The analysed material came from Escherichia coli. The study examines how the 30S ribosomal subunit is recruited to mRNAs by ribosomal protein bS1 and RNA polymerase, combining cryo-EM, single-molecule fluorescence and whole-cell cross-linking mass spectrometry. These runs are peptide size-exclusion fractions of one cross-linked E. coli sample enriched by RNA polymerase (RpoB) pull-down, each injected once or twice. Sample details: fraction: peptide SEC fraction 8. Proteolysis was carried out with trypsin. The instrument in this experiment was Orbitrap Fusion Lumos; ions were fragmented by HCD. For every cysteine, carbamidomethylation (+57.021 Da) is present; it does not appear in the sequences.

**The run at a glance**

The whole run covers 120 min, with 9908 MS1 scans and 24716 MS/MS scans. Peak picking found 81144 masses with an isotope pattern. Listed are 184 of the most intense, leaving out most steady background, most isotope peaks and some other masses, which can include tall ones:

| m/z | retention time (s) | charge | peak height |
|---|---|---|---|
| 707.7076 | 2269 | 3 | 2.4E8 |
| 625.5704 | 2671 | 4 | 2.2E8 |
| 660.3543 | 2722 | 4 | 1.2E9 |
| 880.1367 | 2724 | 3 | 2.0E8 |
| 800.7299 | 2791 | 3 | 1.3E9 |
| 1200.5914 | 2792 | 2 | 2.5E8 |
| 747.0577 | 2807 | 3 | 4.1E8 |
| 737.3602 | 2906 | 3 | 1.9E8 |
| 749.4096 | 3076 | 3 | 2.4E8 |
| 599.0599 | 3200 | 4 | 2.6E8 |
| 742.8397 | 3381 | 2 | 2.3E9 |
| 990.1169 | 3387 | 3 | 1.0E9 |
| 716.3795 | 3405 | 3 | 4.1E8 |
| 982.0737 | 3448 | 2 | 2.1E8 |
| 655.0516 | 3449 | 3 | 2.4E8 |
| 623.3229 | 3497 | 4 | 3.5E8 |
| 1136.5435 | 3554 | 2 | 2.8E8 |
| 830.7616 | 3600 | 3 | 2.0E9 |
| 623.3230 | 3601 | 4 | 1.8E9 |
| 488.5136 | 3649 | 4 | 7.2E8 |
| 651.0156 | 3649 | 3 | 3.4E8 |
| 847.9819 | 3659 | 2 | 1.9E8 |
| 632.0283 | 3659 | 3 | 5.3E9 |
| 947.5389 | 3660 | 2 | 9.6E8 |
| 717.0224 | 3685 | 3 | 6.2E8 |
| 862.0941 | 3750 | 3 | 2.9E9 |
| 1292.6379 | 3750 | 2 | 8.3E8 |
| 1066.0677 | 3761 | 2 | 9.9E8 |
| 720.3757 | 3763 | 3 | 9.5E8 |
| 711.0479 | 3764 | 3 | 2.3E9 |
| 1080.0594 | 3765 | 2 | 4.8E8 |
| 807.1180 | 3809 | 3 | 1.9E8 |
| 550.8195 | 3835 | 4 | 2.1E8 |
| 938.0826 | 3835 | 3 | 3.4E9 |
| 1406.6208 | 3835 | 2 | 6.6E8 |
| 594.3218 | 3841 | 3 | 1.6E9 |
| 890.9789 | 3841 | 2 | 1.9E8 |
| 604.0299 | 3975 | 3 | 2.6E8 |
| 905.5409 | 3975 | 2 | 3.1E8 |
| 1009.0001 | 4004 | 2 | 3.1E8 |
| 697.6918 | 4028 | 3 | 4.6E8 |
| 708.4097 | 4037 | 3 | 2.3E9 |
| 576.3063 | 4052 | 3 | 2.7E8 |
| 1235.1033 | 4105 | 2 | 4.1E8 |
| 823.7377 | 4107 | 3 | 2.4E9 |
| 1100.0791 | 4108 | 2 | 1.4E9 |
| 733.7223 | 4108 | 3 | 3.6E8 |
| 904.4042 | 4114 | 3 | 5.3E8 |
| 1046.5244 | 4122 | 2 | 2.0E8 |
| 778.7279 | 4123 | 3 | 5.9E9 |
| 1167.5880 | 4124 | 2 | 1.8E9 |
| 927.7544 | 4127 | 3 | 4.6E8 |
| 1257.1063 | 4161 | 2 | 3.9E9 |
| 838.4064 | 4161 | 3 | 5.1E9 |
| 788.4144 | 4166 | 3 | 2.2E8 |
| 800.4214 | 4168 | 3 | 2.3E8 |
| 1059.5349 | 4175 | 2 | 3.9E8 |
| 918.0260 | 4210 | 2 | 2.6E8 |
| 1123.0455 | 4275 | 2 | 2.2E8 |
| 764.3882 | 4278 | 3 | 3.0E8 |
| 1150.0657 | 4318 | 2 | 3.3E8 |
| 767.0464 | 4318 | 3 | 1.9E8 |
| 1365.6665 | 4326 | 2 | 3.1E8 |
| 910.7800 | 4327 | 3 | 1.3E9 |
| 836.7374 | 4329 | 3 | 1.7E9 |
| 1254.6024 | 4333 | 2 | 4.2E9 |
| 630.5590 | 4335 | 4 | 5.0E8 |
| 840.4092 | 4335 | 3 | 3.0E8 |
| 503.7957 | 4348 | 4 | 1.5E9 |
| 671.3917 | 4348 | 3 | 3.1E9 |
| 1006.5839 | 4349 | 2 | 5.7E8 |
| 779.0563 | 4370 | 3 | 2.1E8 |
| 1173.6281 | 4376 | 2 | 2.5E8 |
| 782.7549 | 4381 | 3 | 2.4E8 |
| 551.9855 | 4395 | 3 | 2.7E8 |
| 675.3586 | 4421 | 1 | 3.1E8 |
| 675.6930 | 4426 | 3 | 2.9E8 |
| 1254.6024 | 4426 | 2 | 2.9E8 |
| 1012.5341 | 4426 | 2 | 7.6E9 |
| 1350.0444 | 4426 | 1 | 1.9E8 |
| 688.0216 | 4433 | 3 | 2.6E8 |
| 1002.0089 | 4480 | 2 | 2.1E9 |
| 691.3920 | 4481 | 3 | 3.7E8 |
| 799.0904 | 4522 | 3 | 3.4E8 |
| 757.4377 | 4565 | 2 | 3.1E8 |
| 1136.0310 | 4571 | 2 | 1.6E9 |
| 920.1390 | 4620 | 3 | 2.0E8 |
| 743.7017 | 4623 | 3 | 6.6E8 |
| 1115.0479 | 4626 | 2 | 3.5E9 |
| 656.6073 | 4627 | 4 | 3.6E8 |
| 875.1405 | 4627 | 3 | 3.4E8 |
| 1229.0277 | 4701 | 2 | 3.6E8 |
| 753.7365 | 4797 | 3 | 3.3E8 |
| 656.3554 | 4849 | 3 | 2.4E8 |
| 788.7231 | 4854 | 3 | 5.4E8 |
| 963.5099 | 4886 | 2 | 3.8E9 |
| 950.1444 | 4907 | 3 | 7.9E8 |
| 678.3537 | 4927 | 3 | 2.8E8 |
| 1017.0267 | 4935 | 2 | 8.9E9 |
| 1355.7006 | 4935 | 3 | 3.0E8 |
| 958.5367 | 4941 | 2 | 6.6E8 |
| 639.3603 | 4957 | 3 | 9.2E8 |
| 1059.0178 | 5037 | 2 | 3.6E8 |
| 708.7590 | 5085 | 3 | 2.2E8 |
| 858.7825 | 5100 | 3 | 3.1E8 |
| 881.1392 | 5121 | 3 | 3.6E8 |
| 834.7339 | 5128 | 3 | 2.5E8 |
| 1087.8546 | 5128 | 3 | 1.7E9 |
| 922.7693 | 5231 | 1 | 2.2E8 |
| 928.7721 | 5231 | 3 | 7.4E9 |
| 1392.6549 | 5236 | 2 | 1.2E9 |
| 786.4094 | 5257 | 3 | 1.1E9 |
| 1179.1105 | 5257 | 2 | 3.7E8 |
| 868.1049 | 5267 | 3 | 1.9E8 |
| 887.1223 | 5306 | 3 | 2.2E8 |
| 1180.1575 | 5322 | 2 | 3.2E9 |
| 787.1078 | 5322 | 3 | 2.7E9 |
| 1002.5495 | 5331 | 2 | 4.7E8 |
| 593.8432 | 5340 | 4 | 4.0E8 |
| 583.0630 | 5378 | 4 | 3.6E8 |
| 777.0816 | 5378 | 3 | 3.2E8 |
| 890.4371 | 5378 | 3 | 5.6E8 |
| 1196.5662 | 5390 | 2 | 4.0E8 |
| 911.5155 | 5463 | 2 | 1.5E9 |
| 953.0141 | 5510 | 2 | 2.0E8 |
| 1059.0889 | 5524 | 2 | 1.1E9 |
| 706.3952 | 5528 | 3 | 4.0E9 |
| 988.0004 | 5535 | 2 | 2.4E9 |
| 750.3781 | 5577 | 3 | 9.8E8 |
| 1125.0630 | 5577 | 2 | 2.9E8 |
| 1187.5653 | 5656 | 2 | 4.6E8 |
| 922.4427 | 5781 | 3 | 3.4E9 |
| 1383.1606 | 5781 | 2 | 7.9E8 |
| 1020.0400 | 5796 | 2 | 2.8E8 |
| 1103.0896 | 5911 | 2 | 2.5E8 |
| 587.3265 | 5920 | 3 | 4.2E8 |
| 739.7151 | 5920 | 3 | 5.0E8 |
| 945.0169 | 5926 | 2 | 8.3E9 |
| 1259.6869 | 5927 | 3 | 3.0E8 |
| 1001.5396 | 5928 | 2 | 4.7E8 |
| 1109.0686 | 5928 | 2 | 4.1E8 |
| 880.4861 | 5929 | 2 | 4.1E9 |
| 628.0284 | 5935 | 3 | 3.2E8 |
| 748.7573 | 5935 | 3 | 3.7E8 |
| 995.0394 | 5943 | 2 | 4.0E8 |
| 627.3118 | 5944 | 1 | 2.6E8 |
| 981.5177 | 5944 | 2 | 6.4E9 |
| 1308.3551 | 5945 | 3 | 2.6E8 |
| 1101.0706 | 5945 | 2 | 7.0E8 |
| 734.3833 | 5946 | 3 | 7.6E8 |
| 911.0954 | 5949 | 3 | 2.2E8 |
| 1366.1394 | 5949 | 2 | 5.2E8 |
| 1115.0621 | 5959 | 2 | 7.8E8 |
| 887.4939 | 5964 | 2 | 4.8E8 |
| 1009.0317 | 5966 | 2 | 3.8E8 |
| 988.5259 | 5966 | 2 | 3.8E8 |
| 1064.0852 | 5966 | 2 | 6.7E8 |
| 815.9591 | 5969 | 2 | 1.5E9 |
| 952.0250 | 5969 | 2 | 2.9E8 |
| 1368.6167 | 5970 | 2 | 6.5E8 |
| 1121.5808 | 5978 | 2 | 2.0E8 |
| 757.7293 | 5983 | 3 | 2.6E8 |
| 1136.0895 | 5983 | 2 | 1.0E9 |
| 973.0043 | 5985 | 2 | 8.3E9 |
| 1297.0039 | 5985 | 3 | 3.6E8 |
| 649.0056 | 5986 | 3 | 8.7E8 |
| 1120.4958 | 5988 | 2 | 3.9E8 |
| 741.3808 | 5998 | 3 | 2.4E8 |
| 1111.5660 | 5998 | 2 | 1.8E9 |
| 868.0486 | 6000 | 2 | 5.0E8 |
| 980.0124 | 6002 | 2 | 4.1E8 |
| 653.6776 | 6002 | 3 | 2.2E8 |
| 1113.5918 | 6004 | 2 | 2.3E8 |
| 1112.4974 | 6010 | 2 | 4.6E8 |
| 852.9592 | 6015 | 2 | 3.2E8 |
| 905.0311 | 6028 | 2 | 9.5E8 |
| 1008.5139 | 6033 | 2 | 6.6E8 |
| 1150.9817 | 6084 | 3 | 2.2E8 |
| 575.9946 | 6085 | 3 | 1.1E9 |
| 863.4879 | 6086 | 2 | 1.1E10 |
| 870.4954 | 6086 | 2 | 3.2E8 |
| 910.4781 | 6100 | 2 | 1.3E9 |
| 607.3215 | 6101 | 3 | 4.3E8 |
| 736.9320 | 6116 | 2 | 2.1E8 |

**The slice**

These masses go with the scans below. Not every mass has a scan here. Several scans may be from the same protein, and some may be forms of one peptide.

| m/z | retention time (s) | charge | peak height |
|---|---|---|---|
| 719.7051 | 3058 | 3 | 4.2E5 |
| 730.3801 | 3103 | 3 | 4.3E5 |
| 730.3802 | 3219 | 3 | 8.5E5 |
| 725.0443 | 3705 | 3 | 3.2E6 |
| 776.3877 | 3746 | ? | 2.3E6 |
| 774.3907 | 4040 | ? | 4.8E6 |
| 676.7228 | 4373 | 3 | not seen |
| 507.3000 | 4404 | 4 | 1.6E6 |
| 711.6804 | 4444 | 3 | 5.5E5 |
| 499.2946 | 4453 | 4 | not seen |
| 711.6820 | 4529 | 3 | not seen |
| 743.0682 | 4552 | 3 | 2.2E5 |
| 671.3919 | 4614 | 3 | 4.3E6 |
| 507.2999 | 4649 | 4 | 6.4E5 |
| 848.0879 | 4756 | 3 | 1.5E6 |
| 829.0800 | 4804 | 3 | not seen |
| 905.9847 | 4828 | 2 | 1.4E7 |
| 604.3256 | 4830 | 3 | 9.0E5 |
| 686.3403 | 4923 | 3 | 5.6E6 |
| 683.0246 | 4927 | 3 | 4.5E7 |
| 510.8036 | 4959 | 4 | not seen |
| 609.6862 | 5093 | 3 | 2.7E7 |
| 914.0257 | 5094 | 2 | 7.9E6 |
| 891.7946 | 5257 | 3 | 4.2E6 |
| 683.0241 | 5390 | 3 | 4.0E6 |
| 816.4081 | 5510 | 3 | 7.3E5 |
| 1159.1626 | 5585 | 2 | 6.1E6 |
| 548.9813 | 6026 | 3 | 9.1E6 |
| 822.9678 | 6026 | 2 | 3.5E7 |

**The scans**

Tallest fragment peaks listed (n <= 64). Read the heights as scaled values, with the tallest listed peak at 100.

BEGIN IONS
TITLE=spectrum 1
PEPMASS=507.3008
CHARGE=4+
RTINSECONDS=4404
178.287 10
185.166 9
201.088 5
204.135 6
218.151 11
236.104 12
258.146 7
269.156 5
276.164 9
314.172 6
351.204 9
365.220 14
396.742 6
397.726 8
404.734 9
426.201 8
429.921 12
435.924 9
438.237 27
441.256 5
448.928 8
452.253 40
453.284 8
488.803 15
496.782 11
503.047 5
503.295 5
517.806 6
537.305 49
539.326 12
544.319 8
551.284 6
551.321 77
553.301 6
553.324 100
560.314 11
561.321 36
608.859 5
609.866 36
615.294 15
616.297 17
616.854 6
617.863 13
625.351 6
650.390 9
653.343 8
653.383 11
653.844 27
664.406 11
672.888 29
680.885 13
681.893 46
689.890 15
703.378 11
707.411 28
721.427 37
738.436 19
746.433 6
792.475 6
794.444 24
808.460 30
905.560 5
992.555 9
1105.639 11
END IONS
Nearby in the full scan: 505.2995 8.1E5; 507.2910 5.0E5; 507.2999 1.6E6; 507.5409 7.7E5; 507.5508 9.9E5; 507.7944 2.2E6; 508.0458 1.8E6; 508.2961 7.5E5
Interpretation: none found

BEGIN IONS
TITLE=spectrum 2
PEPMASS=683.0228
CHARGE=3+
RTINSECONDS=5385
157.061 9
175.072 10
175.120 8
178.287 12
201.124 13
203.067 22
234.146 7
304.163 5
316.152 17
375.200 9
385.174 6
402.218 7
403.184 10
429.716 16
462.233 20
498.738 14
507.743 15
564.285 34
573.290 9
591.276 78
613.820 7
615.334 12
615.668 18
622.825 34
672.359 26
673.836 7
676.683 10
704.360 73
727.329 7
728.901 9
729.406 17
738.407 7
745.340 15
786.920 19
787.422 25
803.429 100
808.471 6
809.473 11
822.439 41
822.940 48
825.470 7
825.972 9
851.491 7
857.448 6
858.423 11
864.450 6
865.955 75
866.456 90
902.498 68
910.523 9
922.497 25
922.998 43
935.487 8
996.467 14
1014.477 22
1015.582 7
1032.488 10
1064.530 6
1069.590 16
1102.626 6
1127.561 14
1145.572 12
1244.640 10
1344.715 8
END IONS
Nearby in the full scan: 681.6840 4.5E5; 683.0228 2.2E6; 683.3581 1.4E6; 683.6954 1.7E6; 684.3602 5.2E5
Interpretation: none found

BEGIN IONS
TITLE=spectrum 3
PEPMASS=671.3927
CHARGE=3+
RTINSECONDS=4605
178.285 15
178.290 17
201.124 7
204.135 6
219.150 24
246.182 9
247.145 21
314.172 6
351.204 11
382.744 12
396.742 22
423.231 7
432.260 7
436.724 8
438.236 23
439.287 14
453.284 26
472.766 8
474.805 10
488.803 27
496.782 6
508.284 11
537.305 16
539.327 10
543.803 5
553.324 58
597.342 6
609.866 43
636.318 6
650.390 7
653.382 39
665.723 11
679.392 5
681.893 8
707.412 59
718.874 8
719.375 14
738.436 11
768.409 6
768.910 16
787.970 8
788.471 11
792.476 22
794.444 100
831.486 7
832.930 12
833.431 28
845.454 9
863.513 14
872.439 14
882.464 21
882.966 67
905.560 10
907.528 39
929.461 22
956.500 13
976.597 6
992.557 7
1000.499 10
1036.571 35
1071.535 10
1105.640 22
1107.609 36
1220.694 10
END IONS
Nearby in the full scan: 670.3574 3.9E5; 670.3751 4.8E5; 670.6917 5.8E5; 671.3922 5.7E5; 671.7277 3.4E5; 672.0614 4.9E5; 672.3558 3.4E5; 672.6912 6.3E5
Interpretation: RPKEPAILAEISGIVSFGK
Estimated confidence: 0.99
From: DNA-directed RNA polymerase subunit beta' (rpoC, P0A8T8)
Marked peaks:
- 204.14: y2
- 351.20: y3
- 438.24: y4
- 537.31: y5
- 650.39: y6
- 707.41: y7
- 794.44: y8
- 907.53: y9
- 1036.57: y10
- 1107.61: y11
- 1220.69: y12
- 679.39: b6
- 792.48: b7
- 396.74: b7++
- 905.56: b8
- 453.28: b8++
- 976.60: b9
- 488.80: b9++
- 1105.64: b10
- 553.32: b10++
- 609.87: b11++
- 653.38: b12++
- 681.89: b13++
- 738.44: b14++
- 787.97: b15++
- 831.49: b16++
- 665.72: precursor-NH3+++
- 201.12: int(IS)
- 314.17: int(LAE)
- 788.47: b15++ 13C
Further peaks fit a co-eluting peptide: FGVSAAAAVAVAAGPVEAAEEK [z=3] - b10 845.45, y8 872.44, y9 929.46, y10 1000.50, y11 1071.54

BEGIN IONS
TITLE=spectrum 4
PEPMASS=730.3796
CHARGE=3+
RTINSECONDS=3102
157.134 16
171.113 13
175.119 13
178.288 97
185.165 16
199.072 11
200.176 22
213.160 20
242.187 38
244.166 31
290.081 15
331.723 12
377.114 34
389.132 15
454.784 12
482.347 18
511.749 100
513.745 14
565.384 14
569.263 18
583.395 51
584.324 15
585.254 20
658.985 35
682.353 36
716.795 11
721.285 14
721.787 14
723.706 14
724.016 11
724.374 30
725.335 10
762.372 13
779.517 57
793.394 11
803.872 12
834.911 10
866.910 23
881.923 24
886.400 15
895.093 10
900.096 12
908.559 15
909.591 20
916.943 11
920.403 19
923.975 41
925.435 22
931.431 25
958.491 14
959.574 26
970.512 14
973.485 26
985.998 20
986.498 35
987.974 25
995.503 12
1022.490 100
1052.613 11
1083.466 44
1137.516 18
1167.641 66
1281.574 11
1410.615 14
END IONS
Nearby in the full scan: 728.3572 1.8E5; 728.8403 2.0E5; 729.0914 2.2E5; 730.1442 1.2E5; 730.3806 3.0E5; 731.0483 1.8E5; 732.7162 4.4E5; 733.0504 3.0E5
Interpretation: unassigned

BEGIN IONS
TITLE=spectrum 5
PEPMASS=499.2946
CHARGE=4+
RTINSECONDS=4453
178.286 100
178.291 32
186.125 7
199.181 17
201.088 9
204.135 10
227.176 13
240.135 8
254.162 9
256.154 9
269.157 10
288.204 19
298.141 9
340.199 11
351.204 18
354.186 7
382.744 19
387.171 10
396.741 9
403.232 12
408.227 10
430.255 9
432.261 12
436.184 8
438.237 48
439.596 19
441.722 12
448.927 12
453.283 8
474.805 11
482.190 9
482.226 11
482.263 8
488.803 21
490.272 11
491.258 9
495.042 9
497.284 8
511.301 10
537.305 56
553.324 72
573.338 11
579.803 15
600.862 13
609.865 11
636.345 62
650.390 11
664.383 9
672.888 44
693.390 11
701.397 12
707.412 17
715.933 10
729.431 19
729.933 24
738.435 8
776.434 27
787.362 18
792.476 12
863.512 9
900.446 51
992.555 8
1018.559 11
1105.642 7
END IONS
Relative to scan 3, this peptide measures about 18.01 Da lighter. The peaks in common include scan 3's b10++, b11++, y2, y3, y4, y5, y6 and y7. Shifted by that mass, divided by the ion's charge: that scan's b13++ to 672.89, b14++ to 729.43, y8 to 776.43, y10 to 1018.56.
Interpretation: RPKEPAILAEIS(-h2o)GIVSFGK
Estimated confidence: 0.90
From: DNA-directed RNA polymerase subunit beta' (rpoC, P0A8T8)
Marked peaks:
- 204.14: y2
- 351.20: y3
- 438.24: y4
- 537.31: y5
- 269.16: y5++
- 650.39: y6
- 707.41: y7
- 776.43: y8
- 1018.56: y10
- 254.16: b2
- 511.30: b4
- 256.15: b4++
- 340.20: b6++
- 792.48: b7
- 396.74: b7++
- 453.28: b8++
- 488.80: b9++
- 1105.64: b10
- 553.32: b10++
- 609.87: b11++
- 672.89: b13++
- 448.93: b13+++
- 729.43: b14++
- 186.13: y2-H2O
- 600.86: b11-H2O++
- 495.04: precursor-NH3++++
- 199.18: int(IL-CO)
- 201.09: int(AE)
- 227.18: int(IL)
- 240.14: int(IS(-h2o)G)
- 298.14: int(EPA)
- 729.93: b14++ 13C

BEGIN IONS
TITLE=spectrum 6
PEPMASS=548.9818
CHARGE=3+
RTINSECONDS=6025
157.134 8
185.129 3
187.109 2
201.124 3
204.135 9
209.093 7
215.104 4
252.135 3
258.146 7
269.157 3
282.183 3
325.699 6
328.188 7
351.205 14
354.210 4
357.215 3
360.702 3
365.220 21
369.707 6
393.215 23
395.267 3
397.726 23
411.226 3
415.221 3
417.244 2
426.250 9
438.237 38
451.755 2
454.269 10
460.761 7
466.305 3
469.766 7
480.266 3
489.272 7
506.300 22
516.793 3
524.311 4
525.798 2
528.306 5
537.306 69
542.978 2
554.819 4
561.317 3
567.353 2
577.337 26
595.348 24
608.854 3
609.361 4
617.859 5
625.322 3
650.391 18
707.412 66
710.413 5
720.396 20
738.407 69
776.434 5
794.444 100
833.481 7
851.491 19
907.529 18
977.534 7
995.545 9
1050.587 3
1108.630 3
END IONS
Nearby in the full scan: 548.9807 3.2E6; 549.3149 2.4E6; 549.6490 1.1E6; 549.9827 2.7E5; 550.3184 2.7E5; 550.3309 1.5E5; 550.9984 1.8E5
Against scan 3, this peptide measures about 367.23 Da lighter. Recurring here: that scan's y2, y3, y4, y5, y6, y7, y8 and y9. Moved by the same mass: scan 3's b10 to 738.41 (b7 here).
Interpretation: EPAILAE(me)ISGIVSFGK
Estimated confidence: 0.90
From: DNA-directed RNA polymerase subunit beta' (rpoC, P0A8T8)
Marked peaks:
- 204.14: y2
- 351.21: y3
- 438.24: y4
- 537.31: y5
- 269.16: y5++
- 650.39: y6
- 325.70: y6++
- 707.41: y7
- 354.21: y7++
- 794.44: y8
- 397.73: y8++
- 907.53: y9
- 454.27: y9++
- 1050.59: y10
- 525.80: y10++
- 561.32: y11++
- 617.86: y12++
- 411.23: b4
- 524.31: b5
- 595.35: b6
- 738.41: b7
- 851.49: b8
- 995.55: b10
- 1108.63: b11
- 187.11: y2-NH3
- 776.43: y8-H2O
- 516.79: y10-H2O++
- 608.85: y12-H2O++
- 209.09: b2-H2O
- 393.22: b4-H2O
- 506.30: b5-H2O
- 577.34: b6-H2O
- 720.40: b7-H2O
- 833.48: b8-H2O
- 977.53: b10-H2O
- 567.35: a6
- 710.41: a7
- 542.98: precursor-H2O+++
- 157.13: int(AI-CO)
- 185.13: int(AI)
- 201.12: int(IS)
- 215.10: int(AE(me))
- 258.15: int(ISG)
- 282.18: int(PAI)
- 328.19: int(LAE(me))
- 357.22: int(SGIV)
- 395.27: int(PAIL)
- 415.22: int(AE(me)IS)
- 466.31: int(PAILA)
- 609.36: int(PAILAE(me))

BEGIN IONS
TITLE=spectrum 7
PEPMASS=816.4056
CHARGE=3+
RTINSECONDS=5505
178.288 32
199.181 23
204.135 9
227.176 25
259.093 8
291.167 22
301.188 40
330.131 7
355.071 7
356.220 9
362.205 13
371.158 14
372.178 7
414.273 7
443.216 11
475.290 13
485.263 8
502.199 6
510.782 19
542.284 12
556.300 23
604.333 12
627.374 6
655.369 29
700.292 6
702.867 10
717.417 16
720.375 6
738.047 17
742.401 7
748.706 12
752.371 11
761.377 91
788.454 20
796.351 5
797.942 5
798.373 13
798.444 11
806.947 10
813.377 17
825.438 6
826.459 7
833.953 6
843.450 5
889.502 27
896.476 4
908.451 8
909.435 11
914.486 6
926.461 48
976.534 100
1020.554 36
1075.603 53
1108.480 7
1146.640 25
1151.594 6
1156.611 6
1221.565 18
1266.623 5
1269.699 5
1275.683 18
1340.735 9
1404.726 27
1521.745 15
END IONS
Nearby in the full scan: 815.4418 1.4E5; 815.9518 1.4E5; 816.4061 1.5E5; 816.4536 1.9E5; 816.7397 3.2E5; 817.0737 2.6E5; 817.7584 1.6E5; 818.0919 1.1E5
Interpretation: DAQGNDVLIPGTDMPAQYFLPGK
Estimated confidence: 0.90
From: DNA-directed RNA polymerase subunit beta' (rpoC, P0A8T8)
Marked peaks:
- 204.14: y2
- 301.19: y3
- 414.27: y4
- 1020.55: y9
- 510.78: y9++
- 1151.59: y10
- 1266.62: y11
- 1521.75: y14
- 761.38: y14++
- 700.29: b7
- 813.38: b8
- 926.46: b9
- 752.37: y14-H2O++
- 796.35: b8-NH3
- 908.45: b9-H2O
- 909.44: b9-NH3
- 371.16: int(PGTD)
- 502.20: int(PGTDM)
- 720.38: int(PAQYFL)

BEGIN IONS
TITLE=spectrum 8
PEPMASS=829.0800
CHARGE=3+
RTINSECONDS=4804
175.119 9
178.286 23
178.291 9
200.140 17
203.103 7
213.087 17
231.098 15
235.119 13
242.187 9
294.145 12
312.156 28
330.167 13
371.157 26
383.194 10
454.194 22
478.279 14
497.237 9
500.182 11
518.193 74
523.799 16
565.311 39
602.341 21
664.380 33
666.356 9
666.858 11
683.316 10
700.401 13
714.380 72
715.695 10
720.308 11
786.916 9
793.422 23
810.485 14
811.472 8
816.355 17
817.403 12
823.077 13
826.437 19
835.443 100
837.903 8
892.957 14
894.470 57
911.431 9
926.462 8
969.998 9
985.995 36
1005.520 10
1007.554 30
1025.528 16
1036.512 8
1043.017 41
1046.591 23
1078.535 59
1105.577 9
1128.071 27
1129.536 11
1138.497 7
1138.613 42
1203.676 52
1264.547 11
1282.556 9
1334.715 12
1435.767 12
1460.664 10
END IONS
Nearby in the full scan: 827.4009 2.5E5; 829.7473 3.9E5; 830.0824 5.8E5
Interpretation: ETVANWDPHTMPVITEVSGFVR
Estimated confidence: 0.99
From: DNA-directed RNA polymerase subunit beta' (rpoC, P0A8T8)
Marked peaks:
- 175.12: y1
- 478.28: y4
- 565.31: y5
- 664.38: y6
- 793.42: y7
- 894.47: y8
- 1007.55: y9
- 1203.68: y11
- 602.34: y11++
- 1334.72: y12
- 1435.77: y13
- 786.92: y14++
- 835.44: y15++
- 892.96: y16++
- 986.00: y17++
- 1043.02: y18++
- 1078.54: y19++
- 1128.07: y20++
- 231.10: b2
- 330.17: b3
- 816.36: b7
- 1282.56: b11
- 911.43: b16++
- 826.44: y15-H2O++
- 213.09: b2-H2O
- 312.16: b3-H2O
- 383.19: b4-H2O
- 497.24: b5-H2O
- 683.32: b6-H2O
- 1264.55: b11-H2O
- 1460.66: b13-H2O
- 837.90: b15-H2O++
- 203.10: a2
- 823.08: precursor-H2O+++
- 235.12: int(PH)

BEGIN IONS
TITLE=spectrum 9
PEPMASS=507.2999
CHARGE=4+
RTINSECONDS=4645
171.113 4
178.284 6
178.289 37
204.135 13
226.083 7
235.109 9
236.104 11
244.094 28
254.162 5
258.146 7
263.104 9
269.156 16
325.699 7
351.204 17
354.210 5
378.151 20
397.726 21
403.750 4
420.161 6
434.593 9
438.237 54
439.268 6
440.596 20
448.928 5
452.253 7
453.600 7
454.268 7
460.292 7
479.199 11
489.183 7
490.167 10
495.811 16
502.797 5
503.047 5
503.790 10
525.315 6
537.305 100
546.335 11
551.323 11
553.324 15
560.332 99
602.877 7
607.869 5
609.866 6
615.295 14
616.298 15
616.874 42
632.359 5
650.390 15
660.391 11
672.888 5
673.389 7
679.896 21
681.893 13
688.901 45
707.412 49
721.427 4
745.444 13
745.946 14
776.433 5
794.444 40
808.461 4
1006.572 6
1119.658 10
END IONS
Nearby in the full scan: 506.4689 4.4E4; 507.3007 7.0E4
Against scan 3, this peptide measures about 14.01 Da heavier. The peaks in common include scan 3's y2, y3, y4, y5, y6, y7 and y8. Shifted by that mass, divided by the ion's charge: scan 3's b7++ to 403.75, b8++ to 460.29, b9++ to 495.81, b10 to 1119.66, b10++ to 560.33.
Interpretation: RPKE(me)PAILAEISGIVSFGK
Estimated confidence: 0.70
Other contenders: RPK(me)EPAILAEISGIVSFGK (0.10); R(me)PKEPAILAEISGIVSFGK (0.10)
From: DNA-directed RNA polymerase subunit beta' (rpoC, P0A8T8)
Marked peaks (first sequence):
- 204.14: y2
- 351.20: y3
- 438.24: y4
- 537.31: y5
- 269.16: y5++
- 650.39: y6
- 325.70: y6++
- 707.41: y7
- 354.21: y7++
- 794.44: y8
- 397.73: y8++
- 454.27: y9++
- 254.16: b2
- 525.32: b4
- 403.75: b7++
- 460.29: b8++
- 495.81: b9++
- 1119.66: b10
- 560.33: b10++
- 616.87: b11++
- 660.39: b12++
- 440.60: b12+++
- 688.90: b13++
- 745.44: b14++
- 776.43: y8-H2O
- 551.32: b10-H2O++
- 607.87: b11-H2O++
- 679.90: b13-H2O++
- 502.80: precursor-H2O++++
- 503.05: precursor-NH3++++
- 171.11: int(GI)
- 235.11: int(SF)
- 258.15: int(ISG)
- 745.95: b14++ 13C

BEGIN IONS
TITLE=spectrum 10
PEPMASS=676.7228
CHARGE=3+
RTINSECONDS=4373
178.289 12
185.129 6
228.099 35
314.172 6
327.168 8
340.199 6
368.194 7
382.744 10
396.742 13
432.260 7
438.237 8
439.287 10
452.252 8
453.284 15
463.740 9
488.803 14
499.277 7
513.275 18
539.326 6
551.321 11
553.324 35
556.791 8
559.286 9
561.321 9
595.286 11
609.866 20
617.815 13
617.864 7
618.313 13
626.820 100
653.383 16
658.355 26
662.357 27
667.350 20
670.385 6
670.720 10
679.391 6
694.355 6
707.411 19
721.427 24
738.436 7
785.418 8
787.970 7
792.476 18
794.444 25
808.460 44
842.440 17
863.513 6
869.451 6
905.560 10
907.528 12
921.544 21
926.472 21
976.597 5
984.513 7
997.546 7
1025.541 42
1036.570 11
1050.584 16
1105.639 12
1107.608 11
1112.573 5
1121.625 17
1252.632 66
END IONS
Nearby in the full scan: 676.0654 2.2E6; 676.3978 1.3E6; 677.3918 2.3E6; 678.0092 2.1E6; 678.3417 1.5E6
Interpretation: unknown

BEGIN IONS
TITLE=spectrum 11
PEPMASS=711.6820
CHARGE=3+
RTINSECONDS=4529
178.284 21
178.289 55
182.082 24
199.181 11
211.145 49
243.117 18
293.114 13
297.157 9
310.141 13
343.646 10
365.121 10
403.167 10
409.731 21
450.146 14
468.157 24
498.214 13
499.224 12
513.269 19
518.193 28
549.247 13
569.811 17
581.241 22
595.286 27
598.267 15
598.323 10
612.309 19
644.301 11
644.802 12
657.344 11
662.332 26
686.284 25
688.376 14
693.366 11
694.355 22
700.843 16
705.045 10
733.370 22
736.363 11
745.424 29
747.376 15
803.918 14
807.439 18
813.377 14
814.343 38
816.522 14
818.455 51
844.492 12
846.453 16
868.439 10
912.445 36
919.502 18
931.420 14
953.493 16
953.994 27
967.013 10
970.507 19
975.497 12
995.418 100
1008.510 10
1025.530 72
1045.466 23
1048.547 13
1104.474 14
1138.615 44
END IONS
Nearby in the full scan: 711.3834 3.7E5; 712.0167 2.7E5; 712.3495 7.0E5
Interpretation: IVDAQGNDVLIPGTDM(ox)PAQY
Estimated confidence: 0.70
Other contenders: IVDAQGNDVLIP(ox)GTDMPAQY (0.20)
From: DNA-directed RNA polymerase subunit beta' (rpoC, P0A8T8)
Marked peaks (first sequence):
- 182.08: y1
- 310.14: y2
- 995.42: y9
- 813.38: b8
- 912.45: b9
- 1025.53: b10
- 1138.62: b11
- 293.11: y2-NH3
- 931.42: y9-CH4SO
- 1008.51: b10-NH3
- 297.16: int(PAQ)
- 518.19: int(PGTDM(ox))

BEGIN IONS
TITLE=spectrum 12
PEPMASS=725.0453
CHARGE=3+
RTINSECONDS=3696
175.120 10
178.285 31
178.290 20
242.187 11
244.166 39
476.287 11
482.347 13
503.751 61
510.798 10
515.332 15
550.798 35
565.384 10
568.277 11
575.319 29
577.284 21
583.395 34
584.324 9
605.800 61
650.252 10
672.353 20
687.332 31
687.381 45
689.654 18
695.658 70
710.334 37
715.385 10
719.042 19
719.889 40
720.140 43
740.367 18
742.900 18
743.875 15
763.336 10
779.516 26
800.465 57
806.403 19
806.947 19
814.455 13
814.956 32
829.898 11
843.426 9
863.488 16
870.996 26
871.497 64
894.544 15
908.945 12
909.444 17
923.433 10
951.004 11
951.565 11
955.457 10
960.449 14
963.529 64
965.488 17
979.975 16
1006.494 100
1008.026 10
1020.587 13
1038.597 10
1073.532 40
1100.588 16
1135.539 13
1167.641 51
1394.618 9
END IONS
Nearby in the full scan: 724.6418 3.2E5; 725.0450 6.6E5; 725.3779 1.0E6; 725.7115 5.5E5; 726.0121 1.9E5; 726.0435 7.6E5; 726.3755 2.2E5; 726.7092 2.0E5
Interpretation: none found

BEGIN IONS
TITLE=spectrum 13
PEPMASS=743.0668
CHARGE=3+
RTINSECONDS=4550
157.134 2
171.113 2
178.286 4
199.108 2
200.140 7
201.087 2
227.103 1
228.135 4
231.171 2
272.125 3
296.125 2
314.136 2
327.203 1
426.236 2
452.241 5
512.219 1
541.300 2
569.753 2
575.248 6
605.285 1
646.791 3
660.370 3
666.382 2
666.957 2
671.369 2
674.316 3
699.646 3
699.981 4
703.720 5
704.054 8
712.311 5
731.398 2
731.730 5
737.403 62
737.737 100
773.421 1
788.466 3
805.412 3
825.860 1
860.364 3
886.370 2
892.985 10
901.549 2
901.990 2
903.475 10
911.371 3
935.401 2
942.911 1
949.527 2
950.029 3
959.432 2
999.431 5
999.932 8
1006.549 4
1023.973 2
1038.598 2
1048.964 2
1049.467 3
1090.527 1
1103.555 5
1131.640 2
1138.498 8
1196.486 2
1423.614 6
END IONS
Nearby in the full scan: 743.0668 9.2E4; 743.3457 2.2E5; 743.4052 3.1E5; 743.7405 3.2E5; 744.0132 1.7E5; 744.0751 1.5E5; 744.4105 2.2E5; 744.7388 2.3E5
Interpretation: GE(me)AIGVIAAQSIGE(me)PGTQLTMR
Estimated confidence: 0.30
From: DNA-directed RNA polymerase subunit beta' (rpoC, P0A8T8), if the peptide is right
Marked peaks:
- 903.48: y8
- 452.24: y8++
- 1103.56: y10
- 201.09: b2
- 272.13: b3
- 541.30: b6

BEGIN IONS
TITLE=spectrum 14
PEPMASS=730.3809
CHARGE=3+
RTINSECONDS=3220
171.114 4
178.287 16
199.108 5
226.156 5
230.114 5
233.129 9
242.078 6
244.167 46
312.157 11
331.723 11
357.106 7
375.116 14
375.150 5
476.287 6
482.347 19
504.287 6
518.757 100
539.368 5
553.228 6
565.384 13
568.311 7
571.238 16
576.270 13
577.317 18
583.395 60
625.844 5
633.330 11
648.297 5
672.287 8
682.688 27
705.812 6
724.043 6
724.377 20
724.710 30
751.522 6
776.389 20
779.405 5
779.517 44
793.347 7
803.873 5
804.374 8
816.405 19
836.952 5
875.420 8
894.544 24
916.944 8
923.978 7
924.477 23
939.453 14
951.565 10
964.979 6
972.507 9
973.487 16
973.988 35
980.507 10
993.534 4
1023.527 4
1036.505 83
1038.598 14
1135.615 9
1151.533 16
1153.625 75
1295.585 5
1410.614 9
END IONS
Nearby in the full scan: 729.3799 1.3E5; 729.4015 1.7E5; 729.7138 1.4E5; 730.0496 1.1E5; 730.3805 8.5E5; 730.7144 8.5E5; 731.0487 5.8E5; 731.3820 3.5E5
Interpretation: RLVITPVDGSDPYE(me)EM(ox)IPK
Estimated confidence: 0.85
From: DNA-directed RNA polymerase subunit beta' (rpoC, P0A8T8)
Marked peaks:
- 244.17: y2
- 504.29: y4
- 633.33: y5
- 776.39: y6
- 939.45: y7
- 1036.51: y8
- 518.76: y8++
- 1151.53: y9
- 576.27: y9++
- 1295.59: y11
- 648.30: y11++
- 1410.61: y12
- 705.81: y12++
- 803.87: y14++
- 482.35: b4
- 583.40: b5
- 779.52: b7
- 894.54: b8
- 951.57: b9
- 476.29: b9++
- 1038.60: b10
- 1153.63: b11
- 577.32: b11++
- 625.84: b12++
- 916.94: b16++
- 973.49: b17++
- 226.16: y2-H2O
- 972.51: y8-CH4SO
- 565.38: b5-H2O
- 331.72: b6-H2O++
- 1135.62: b11-H2O
- 568.31: b11-H2O++
- 964.98: b17-NH3++
- 751.52: a7
- 724.38: precursor-H2O+++
- 724.71: precursor-NH3+++
- 171.11: int(TP-CO)
- 199.11: int(TP)
- 312.16: int(PVD)
- 375.12: int(DGSD)
- 571.24: int(PVDGSD)
- 793.35: int(PYE(me)EM(ox)I)
- 804.37: y14++ 13C
- 973.99: b17++ 13C

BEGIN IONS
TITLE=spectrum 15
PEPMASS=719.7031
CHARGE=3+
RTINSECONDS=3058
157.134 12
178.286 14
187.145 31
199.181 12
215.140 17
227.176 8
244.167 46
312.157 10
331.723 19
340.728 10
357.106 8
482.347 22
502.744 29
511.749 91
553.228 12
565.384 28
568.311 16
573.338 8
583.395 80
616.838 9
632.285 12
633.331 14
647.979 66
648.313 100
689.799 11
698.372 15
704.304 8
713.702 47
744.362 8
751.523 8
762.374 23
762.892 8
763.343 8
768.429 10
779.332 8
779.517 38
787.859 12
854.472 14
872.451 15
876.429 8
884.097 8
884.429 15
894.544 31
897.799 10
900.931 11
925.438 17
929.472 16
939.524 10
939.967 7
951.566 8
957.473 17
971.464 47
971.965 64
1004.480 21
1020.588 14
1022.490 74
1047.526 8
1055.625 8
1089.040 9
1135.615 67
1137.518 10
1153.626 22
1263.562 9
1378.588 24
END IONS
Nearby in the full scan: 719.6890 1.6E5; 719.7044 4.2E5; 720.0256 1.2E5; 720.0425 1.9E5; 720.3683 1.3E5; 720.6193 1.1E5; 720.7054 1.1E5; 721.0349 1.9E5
Relative to scan 14, this peptide measures about 32.03 Da lighter. Recurring here: that scan's b4, b5, b7, b8, b9, y2 and y5. Shifted by that mass, divided by the ion's charge: scan 14's b16++ to 900.93, b17++ to 957.47, y11 to 1263.56, y11++ to 632.29, y12 to 1378.59.
Interpretation: RLVITPVDGS(-h2o)DPYEEM(ox)IPK
Estimated confidence: 0.85
Other contenders: RLVITPVDGSD(-h2o)PYEEM(ox)IPK (0.05)
From: DNA-directed RNA polymerase subunit beta' (rpoC, P0A8T8)
Marked peaks (first sequence):
- 244.17: y2
- 633.33: y5
- 762.37: y6
- 925.44: y7
- 1022.49: y8
- 511.75: y8++
- 1137.52: y9
- 1263.56: y11
- 632.29: y11++
- 1378.59: y12
- 689.80: y12++
- 787.86: y14++
- 482.35: b4
- 583.40: b5
- 340.73: b6++
- 779.52: b7
- 894.54: b8
- 951.57: b9
- 1020.59: b10
- 1135.62: b11
- 568.31: b11++
- 616.84: b12++
- 698.37: b13++
- 762.89: b14++
- 900.93: b16++
- 957.47: b17++
- 744.36: y6-H2O
- 1004.48: y8-H2O
- 502.74: y8-H2O++
- 565.38: b5-H2O
- 331.72: b6-H2O++
- 751.52: a7
- 713.70: precursor-H2O+++
- 187.15: int(IT-CO)
- 215.14: int(IT)
- 312.16: int(PVD)
- 357.11: int(DGS(-h2o)D)
- 553.23: int(PVDGS(-h2o)D)
- 779.33: int(PYEEM(ox)I)

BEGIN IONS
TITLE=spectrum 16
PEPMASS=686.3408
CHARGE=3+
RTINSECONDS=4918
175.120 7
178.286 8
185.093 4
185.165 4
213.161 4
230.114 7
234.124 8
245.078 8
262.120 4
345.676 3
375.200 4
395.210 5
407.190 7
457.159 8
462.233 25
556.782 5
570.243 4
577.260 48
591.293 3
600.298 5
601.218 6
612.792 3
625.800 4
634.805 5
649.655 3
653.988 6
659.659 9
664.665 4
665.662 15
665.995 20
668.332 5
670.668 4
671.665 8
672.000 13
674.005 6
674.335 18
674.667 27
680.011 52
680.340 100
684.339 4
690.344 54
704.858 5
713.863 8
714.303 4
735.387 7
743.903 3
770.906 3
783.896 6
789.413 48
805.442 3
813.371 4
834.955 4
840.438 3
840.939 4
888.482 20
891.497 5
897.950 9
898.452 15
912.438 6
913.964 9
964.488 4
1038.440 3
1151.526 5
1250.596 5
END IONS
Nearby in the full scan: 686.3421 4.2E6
Interpretation: not identified

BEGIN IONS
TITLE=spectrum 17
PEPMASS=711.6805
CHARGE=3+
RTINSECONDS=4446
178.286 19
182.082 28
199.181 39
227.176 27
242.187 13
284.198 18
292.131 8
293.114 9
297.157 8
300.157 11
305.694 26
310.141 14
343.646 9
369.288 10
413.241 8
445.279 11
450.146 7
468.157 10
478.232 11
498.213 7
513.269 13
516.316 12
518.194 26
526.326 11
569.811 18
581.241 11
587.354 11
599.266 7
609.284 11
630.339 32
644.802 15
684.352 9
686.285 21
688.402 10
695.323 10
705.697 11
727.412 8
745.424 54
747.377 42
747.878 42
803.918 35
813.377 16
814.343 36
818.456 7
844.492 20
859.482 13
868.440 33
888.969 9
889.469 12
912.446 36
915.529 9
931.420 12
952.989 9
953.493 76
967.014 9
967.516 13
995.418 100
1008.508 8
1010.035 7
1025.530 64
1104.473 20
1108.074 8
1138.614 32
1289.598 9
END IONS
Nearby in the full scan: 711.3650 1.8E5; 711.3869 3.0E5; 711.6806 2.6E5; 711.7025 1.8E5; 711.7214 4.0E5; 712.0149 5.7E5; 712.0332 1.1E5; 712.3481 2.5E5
Interpretation: IVDAQGNDVLIPGTDM(ox)PAQY
Estimated confidence: 0.60
Other contenders: IVDAQGNDVLIP(ox)GTDMPAQY (0.30)
From: DNA-directed RNA polymerase subunit beta' (rpoC, P0A8T8)
Marked peaks (first sequence):
- 182.08: y1
- 310.14: y2
- 478.23: y4
- 995.42: y9
- 813.38: b8
- 912.45: b9
- 1025.53: b10
- 1138.61: b11
- 292.13: y2-H2O
- 293.11: y2-NH3
- 931.42: y9-CH4SO
- 1008.51: b10-NH3
- 297.16: int(PAQ)
- 518.19: int(PGTDM(ox))

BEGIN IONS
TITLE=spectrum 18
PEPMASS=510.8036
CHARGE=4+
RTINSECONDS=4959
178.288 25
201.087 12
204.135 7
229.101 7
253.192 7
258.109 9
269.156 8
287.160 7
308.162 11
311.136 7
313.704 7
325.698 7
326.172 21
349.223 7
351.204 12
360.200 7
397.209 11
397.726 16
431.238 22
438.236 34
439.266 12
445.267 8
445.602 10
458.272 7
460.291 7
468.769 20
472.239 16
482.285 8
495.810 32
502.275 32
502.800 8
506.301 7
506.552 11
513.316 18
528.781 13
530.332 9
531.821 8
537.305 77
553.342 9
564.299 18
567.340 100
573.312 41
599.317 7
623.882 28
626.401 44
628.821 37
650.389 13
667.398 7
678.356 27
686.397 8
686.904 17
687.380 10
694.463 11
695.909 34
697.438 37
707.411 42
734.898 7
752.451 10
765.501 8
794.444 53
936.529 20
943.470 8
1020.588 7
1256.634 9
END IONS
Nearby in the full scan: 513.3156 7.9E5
Against scan 3, the neutral mass is about 28.03 Da heavier. Recurring here: scan 3's y2, y3, y4, y5, y6, y7 and y8. Moved by the same mass, divided by the ion's charge: that scan's b10++ to 567.34, b11++ to 623.88, b12++ to 667.40, b13++ to 695.91, b14++ to 752.45.
Interpretation: RPKE(me)PAILAE(me)ISGIVSFGK
Estimated confidence: 0.55
Other contenders: R(me)PKEPAILAE(me)ISGIVSFGK (0.25); RPK(me)EPAILAE(me)ISGIVSFGK (0.05)
From: DNA-directed RNA polymerase subunit beta' (rpoC, P0A8T8)
Marked peaks (first sequence):
- 204.14: y2
- 351.20: y3
- 438.24: y4
- 537.31: y5
- 269.16: y5++
- 650.39: y6
- 325.70: y6++
- 707.41: y7
- 794.44: y8
- 397.73: y8++
- 460.29: b8++
- 495.81: b9++
- 567.34: b10++
- 623.88: b11++
- 667.40: b12++
- 445.27: b12+++
- 695.91: b13++
- 752.45: b14++
- 686.90: b13-H2O++
- 506.30: precursor-H2O++++
- 506.55: precursor-NH3++++
- 445.60: b12+++ 13C

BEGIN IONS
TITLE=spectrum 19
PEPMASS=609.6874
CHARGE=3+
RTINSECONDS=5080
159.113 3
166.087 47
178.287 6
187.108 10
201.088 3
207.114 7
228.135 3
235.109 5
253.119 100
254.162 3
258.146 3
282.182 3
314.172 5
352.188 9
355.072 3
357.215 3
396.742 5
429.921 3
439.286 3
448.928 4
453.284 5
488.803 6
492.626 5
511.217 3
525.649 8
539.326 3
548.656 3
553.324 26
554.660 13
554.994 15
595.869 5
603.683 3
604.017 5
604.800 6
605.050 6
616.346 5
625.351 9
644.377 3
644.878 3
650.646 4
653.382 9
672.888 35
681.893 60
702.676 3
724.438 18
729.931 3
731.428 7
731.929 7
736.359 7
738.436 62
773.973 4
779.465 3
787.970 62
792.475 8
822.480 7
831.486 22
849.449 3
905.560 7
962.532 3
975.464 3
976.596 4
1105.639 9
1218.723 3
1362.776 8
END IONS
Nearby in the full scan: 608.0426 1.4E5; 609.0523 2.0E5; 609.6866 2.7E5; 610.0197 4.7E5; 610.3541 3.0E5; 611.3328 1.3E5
Relative to scan 3, this peptide measures about 185.12 Da lighter. The peaks in common include that scan's b9++, b10, b10++, b12++, b13++, b14++, b15++ and b16++. Moved by the same mass: scan 3's y3 to 166.09 (y1 here), y4 to 253.12 (y2 here), y5 to 352.19 (y3 here).
Interpretation: RPKEPAILAEISGIVSF
Estimated confidence: 0.99
From: DNA-directed RNA polymerase subunit beta' (rpoC, P0A8T8)
Marked peaks:
- 166.09: y1
- 253.12: y2
- 352.19: y3
- 254.16: b2
- 792.48: b7
- 396.74: b7++
- 905.56: b8
- 453.28: b8++
- 976.60: b9
- 488.80: b9++
- 1105.64: b10
- 553.32: b10++
- 1218.72: b11
- 653.38: b12++
- 1362.78: b13
- 681.89: b13++
- 738.44: b14++
- 787.97: b15++
- 831.49: b16++
- 235.11: y2-H2O
- 644.38: b12-H2O++
- 672.89: b13-H2O++
- 822.48: b16-H2O++
- 603.68: precursor-H2O+++
- 159.11: int(VS-CO)
- 187.11: int(VS)
- 201.09: int(AE)
- 258.15: int(KE)
- 282.18: int(PAI)
- 314.17: int(LAE)
- 357.22: int(SGIV)
- 604.02: precursor-H2O+++ 13C
- 644.88: b12-H2O++ 13C

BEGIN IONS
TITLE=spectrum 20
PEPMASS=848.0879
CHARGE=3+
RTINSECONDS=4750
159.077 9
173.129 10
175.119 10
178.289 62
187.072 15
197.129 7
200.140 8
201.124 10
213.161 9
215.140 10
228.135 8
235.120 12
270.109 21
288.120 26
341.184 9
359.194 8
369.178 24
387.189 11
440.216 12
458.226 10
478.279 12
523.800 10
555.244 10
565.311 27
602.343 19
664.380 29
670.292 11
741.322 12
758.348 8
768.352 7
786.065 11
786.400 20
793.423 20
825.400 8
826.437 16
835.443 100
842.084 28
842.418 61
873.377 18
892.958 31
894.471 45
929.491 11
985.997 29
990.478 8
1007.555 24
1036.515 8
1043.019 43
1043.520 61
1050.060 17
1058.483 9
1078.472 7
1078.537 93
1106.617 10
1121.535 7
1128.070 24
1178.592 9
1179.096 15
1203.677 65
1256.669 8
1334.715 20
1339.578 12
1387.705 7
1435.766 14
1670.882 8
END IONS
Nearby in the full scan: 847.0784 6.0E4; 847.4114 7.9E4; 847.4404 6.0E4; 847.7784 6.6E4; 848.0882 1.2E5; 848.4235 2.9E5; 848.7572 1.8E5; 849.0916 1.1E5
Relative to scan 8, the neutral mass is about 57.02 Da heavier. Recurring here: scan 8's y12, y13, y15++, y16++, y17++, y18++, y19++ and y20++. Moved by the same mass: that scan's b2 to 288.12 (b3 here), b3 to 387.19 (b4 here), b7 to 873.38 (b8 here), b11 to 1339.58 (b12 here).
Interpretation: GETVANWDPHTMPVITEVSGFVR
Estimated confidence: 0.99
From: DNA-directed RNA polymerase subunit beta' (rpoC, P0A8T8)
Marked peaks:
- 175.12: y1
- 478.28: y4
- 565.31: y5
- 664.38: y6
- 793.42: y7
- 894.47: y8
- 1007.56: y9
- 1106.62: y10
- 1203.68: y11
- 602.34: y11++
- 1334.72: y12
- 1435.77: y13
- 835.44: y15++
- 892.96: y16++
- 986.00: y17++
- 1043.02: y18++
- 1078.54: y19++
- 1128.07: y20++
- 1178.59: y21++
- 786.07: y21+++
- 187.07: b2
- 288.12: b3
- 387.19: b4
- 458.23: b5
- 758.35: b7
- 873.38: b8
- 1339.58: b12
- 670.29: b12++
- 768.35: b14++
- 826.44: y15-H2O++
- 270.11: b3-H2O
- 369.18: b4-H2O
- 440.22: b5-H2O
- 555.24: b6-NH3
- 741.32: b7-NH3
- 159.08: a2
- 359.19: a4
- 842.08: precursor-H2O+++
- 842.42: precursor-NH3+++
- 173.13: int(TV-CO)
- 197.13: int(PV)
- 201.12: int(TV)
- 213.16: int(VI)
- 215.14: int(IT)
- 235.12: int(PH)
- 786.40: y21+++ 13C
- 1043.52: y18++ 13C
- 1179.10: y21++ 13C

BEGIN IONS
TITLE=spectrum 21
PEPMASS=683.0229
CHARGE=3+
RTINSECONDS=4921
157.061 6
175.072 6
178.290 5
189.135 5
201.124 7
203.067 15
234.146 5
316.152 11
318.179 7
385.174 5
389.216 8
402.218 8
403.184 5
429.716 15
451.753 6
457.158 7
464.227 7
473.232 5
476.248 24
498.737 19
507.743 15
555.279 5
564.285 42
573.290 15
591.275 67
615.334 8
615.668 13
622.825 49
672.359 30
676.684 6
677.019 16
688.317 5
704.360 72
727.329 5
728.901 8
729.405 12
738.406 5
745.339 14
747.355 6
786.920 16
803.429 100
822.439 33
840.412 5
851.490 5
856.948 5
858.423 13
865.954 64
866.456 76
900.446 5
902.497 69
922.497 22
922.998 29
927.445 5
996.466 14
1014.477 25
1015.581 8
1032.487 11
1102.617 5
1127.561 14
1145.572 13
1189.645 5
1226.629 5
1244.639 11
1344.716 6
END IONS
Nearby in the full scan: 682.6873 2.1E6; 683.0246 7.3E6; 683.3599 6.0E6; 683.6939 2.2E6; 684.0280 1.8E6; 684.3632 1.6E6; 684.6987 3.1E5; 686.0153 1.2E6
Interpretation: QTDELTGLSSLVVLDSAE(me)R
Estimated confidence: 0.45
Other contenders: QTDELTGLSSLVVLDSAER(me) (0.45)
From: DNA-directed RNA polymerase subunit beta' (rpoC, P0A8T8)
Marked peaks (first sequence):
- 318.18: y2
- 389.22: y3
- 476.25: y4
- 591.28: y5
- 704.36: y6
- 803.43: y7
- 402.22: y7++
- 902.50: y8
- 451.75: y8++
- 1015.58: y9
- 1102.62: y10
- 1189.65: y11
- 688.32: b6
- 745.34: b7
- 858.42: b8
- 1032.49: b10
- 1145.57: b11
- 1244.64: b12
- 457.16: b4-NH3
- 727.33: b7-H2O
- 840.41: b8-H2O
- 927.45: b9-H2O
- 1014.48: b10-H2O
- 1127.56: b11-H2O
- 1226.63: b12-H2O
- 677.02: precursor-H2O+++
- 157.06: int(SS-H2O)
- 175.07: int(SS)
- 201.12: int(LS)
- 203.07: int(DS)
- 316.15: int(LDS)

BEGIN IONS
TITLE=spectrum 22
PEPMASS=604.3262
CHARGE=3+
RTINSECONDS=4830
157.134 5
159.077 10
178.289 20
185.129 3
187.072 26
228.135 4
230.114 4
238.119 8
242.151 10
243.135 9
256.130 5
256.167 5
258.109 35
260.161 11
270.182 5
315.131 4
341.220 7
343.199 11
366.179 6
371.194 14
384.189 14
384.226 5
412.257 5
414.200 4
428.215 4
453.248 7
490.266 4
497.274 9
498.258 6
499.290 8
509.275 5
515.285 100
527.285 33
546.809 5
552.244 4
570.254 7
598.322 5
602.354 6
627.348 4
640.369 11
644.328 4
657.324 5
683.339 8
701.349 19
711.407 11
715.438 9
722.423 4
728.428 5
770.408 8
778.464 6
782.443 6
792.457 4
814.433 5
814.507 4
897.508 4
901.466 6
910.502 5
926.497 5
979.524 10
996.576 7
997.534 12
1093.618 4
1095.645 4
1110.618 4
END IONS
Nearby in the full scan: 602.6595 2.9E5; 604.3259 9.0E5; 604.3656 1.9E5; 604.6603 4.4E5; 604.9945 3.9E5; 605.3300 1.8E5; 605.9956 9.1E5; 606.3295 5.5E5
Interpretation: GEAIGVIAAQSIGEPGTQL
Estimated confidence: 0.99
From: DNA-directed RNA polymerase subunit beta' (rpoC, P0A8T8)
Marked peaks:
- 260.16: y2
- 515.29: y5
- 644.33: y6
- 701.35: y7
- 814.43: y8
- 901.47: y9
- 187.07: b2
- 258.11: b3
- 371.19: b4
- 428.22: b5
- 527.29: b6
- 640.37: b7
- 711.41: b8
- 782.44: b9
- 910.50: b10
- 997.53: b11
- 1110.62: b12
- 242.15: y2-H2O
- 243.14: y2-NH3
- 343.20: y3-H2O
- 497.27: y5-H2O
- 498.26: y5-NH3
- 683.34: y7-H2O
- 509.28: b6-H2O
- 979.52: b11-H2O
- 159.08: a2
- 230.11: a3
- 499.29: a6
- 598.32: precursor-H2O+++
- 157.13: int(AI-CO)
- 185.13: int(AI)
- 238.12: int(PGT-H2O)
- 256.13: int(PGT)
- 256.17: int(IAA)
- 270.18: int(IGV)
- 341.22: int(AIGV)
- 384.19: int(PGTQ)
- 384.23: int(IAAQ)

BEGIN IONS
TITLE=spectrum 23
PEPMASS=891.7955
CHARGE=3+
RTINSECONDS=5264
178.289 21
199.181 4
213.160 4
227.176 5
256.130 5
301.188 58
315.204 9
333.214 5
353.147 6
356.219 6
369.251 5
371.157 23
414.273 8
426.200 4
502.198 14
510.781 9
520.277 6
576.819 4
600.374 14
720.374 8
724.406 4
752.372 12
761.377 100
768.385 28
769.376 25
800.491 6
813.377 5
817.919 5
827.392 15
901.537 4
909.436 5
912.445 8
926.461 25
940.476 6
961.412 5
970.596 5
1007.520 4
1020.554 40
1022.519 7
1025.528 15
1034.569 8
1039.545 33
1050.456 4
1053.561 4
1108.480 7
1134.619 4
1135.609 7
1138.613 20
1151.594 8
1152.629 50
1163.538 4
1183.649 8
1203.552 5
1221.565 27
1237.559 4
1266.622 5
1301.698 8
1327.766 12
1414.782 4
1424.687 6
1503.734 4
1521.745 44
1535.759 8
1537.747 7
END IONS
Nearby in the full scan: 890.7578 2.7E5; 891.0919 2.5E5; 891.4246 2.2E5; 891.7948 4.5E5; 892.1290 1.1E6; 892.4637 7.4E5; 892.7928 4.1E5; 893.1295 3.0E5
Interpretation: no reliable match

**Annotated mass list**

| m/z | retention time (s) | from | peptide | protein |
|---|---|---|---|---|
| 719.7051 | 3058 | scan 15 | RLVITPVDGS(-h2o)DPYEEM(ox)IPK (site uncertain) | rpoC |
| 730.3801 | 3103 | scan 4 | unlabelled | - |
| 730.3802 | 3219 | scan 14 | RLVITPVDGSDPYE(me)EM(ox)IPK | rpoC |
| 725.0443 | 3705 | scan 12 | unlabelled | - |
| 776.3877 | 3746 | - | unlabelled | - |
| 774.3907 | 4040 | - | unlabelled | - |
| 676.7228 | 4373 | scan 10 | unlabelled | - |
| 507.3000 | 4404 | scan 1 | unlabelled | - |
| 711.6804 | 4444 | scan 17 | IVDAQGNDVLIPGTDM(ox)PAQY (site uncertain) | rpoC |
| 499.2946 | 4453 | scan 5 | RPKEPAILAEIS(-h2o)GIVSFGK | rpoC |
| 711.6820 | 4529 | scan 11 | IVDAQGNDVLIPGTDM(ox)PAQY (site uncertain) | rpoC |
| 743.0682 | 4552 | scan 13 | GE(me)AIGVIAAQSIGE(me)PGTQLTMR (only a guess) | rpoC, if the peptide is right |
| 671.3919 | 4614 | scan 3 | RPKEPAILAEISGIVSFGK | rpoC |
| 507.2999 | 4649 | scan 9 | RPKE(me)PAILAEISGIVSFGK (site uncertain) | rpoC |
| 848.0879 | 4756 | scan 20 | GETVANWDPHTMPVITEVSGFVR | rpoC |
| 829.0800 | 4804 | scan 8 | ETVANWDPHTMPVITEVSGFVR | rpoC |
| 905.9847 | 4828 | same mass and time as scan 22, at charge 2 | GEAIGVIAAQSIGEPGTQL | rpoC |
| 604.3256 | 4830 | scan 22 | GEAIGVIAAQSIGEPGTQL | rpoC |
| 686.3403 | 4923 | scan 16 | unlabelled | - |
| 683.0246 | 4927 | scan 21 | QTDELTGLSSLVVLDSAE(me)R (site uncertain) | rpoC |
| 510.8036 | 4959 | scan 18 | RPKE(me)PAILAE(me)ISGIVSFGK (site uncertain) | rpoC |
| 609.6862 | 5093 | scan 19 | RPKEPAILAEISGIVSF | rpoC |
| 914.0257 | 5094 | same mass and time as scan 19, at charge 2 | RPKEPAILAEISGIVSF | rpoC |
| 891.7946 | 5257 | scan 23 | unlabelled | - |
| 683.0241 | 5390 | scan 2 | unlabelled | - |
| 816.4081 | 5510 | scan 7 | DAQGNDVLIPGTDMPAQYFLPGK | rpoC |
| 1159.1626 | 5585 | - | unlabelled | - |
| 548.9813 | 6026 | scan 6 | EPAILAE(me)ISGIVSFGK | rpoC |
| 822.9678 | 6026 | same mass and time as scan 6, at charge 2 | EPAILAE(me)ISGIVSFGK | rpoC |

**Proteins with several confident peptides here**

- Scans 3, 5, 6, 7, 8, 9, 11, 14, 15, 17, 18, 19, 20, 21 and 22: 10 peptides of DNA-directed RNA polymerase subunit beta' (rpoC, P0A8T8). These scans cover residues 912-930, 1014-1036, 1049-1067, 1080-1104, 1149-1167 and 1174-1192 of its 1407 residues. Scan 13 may belong here too.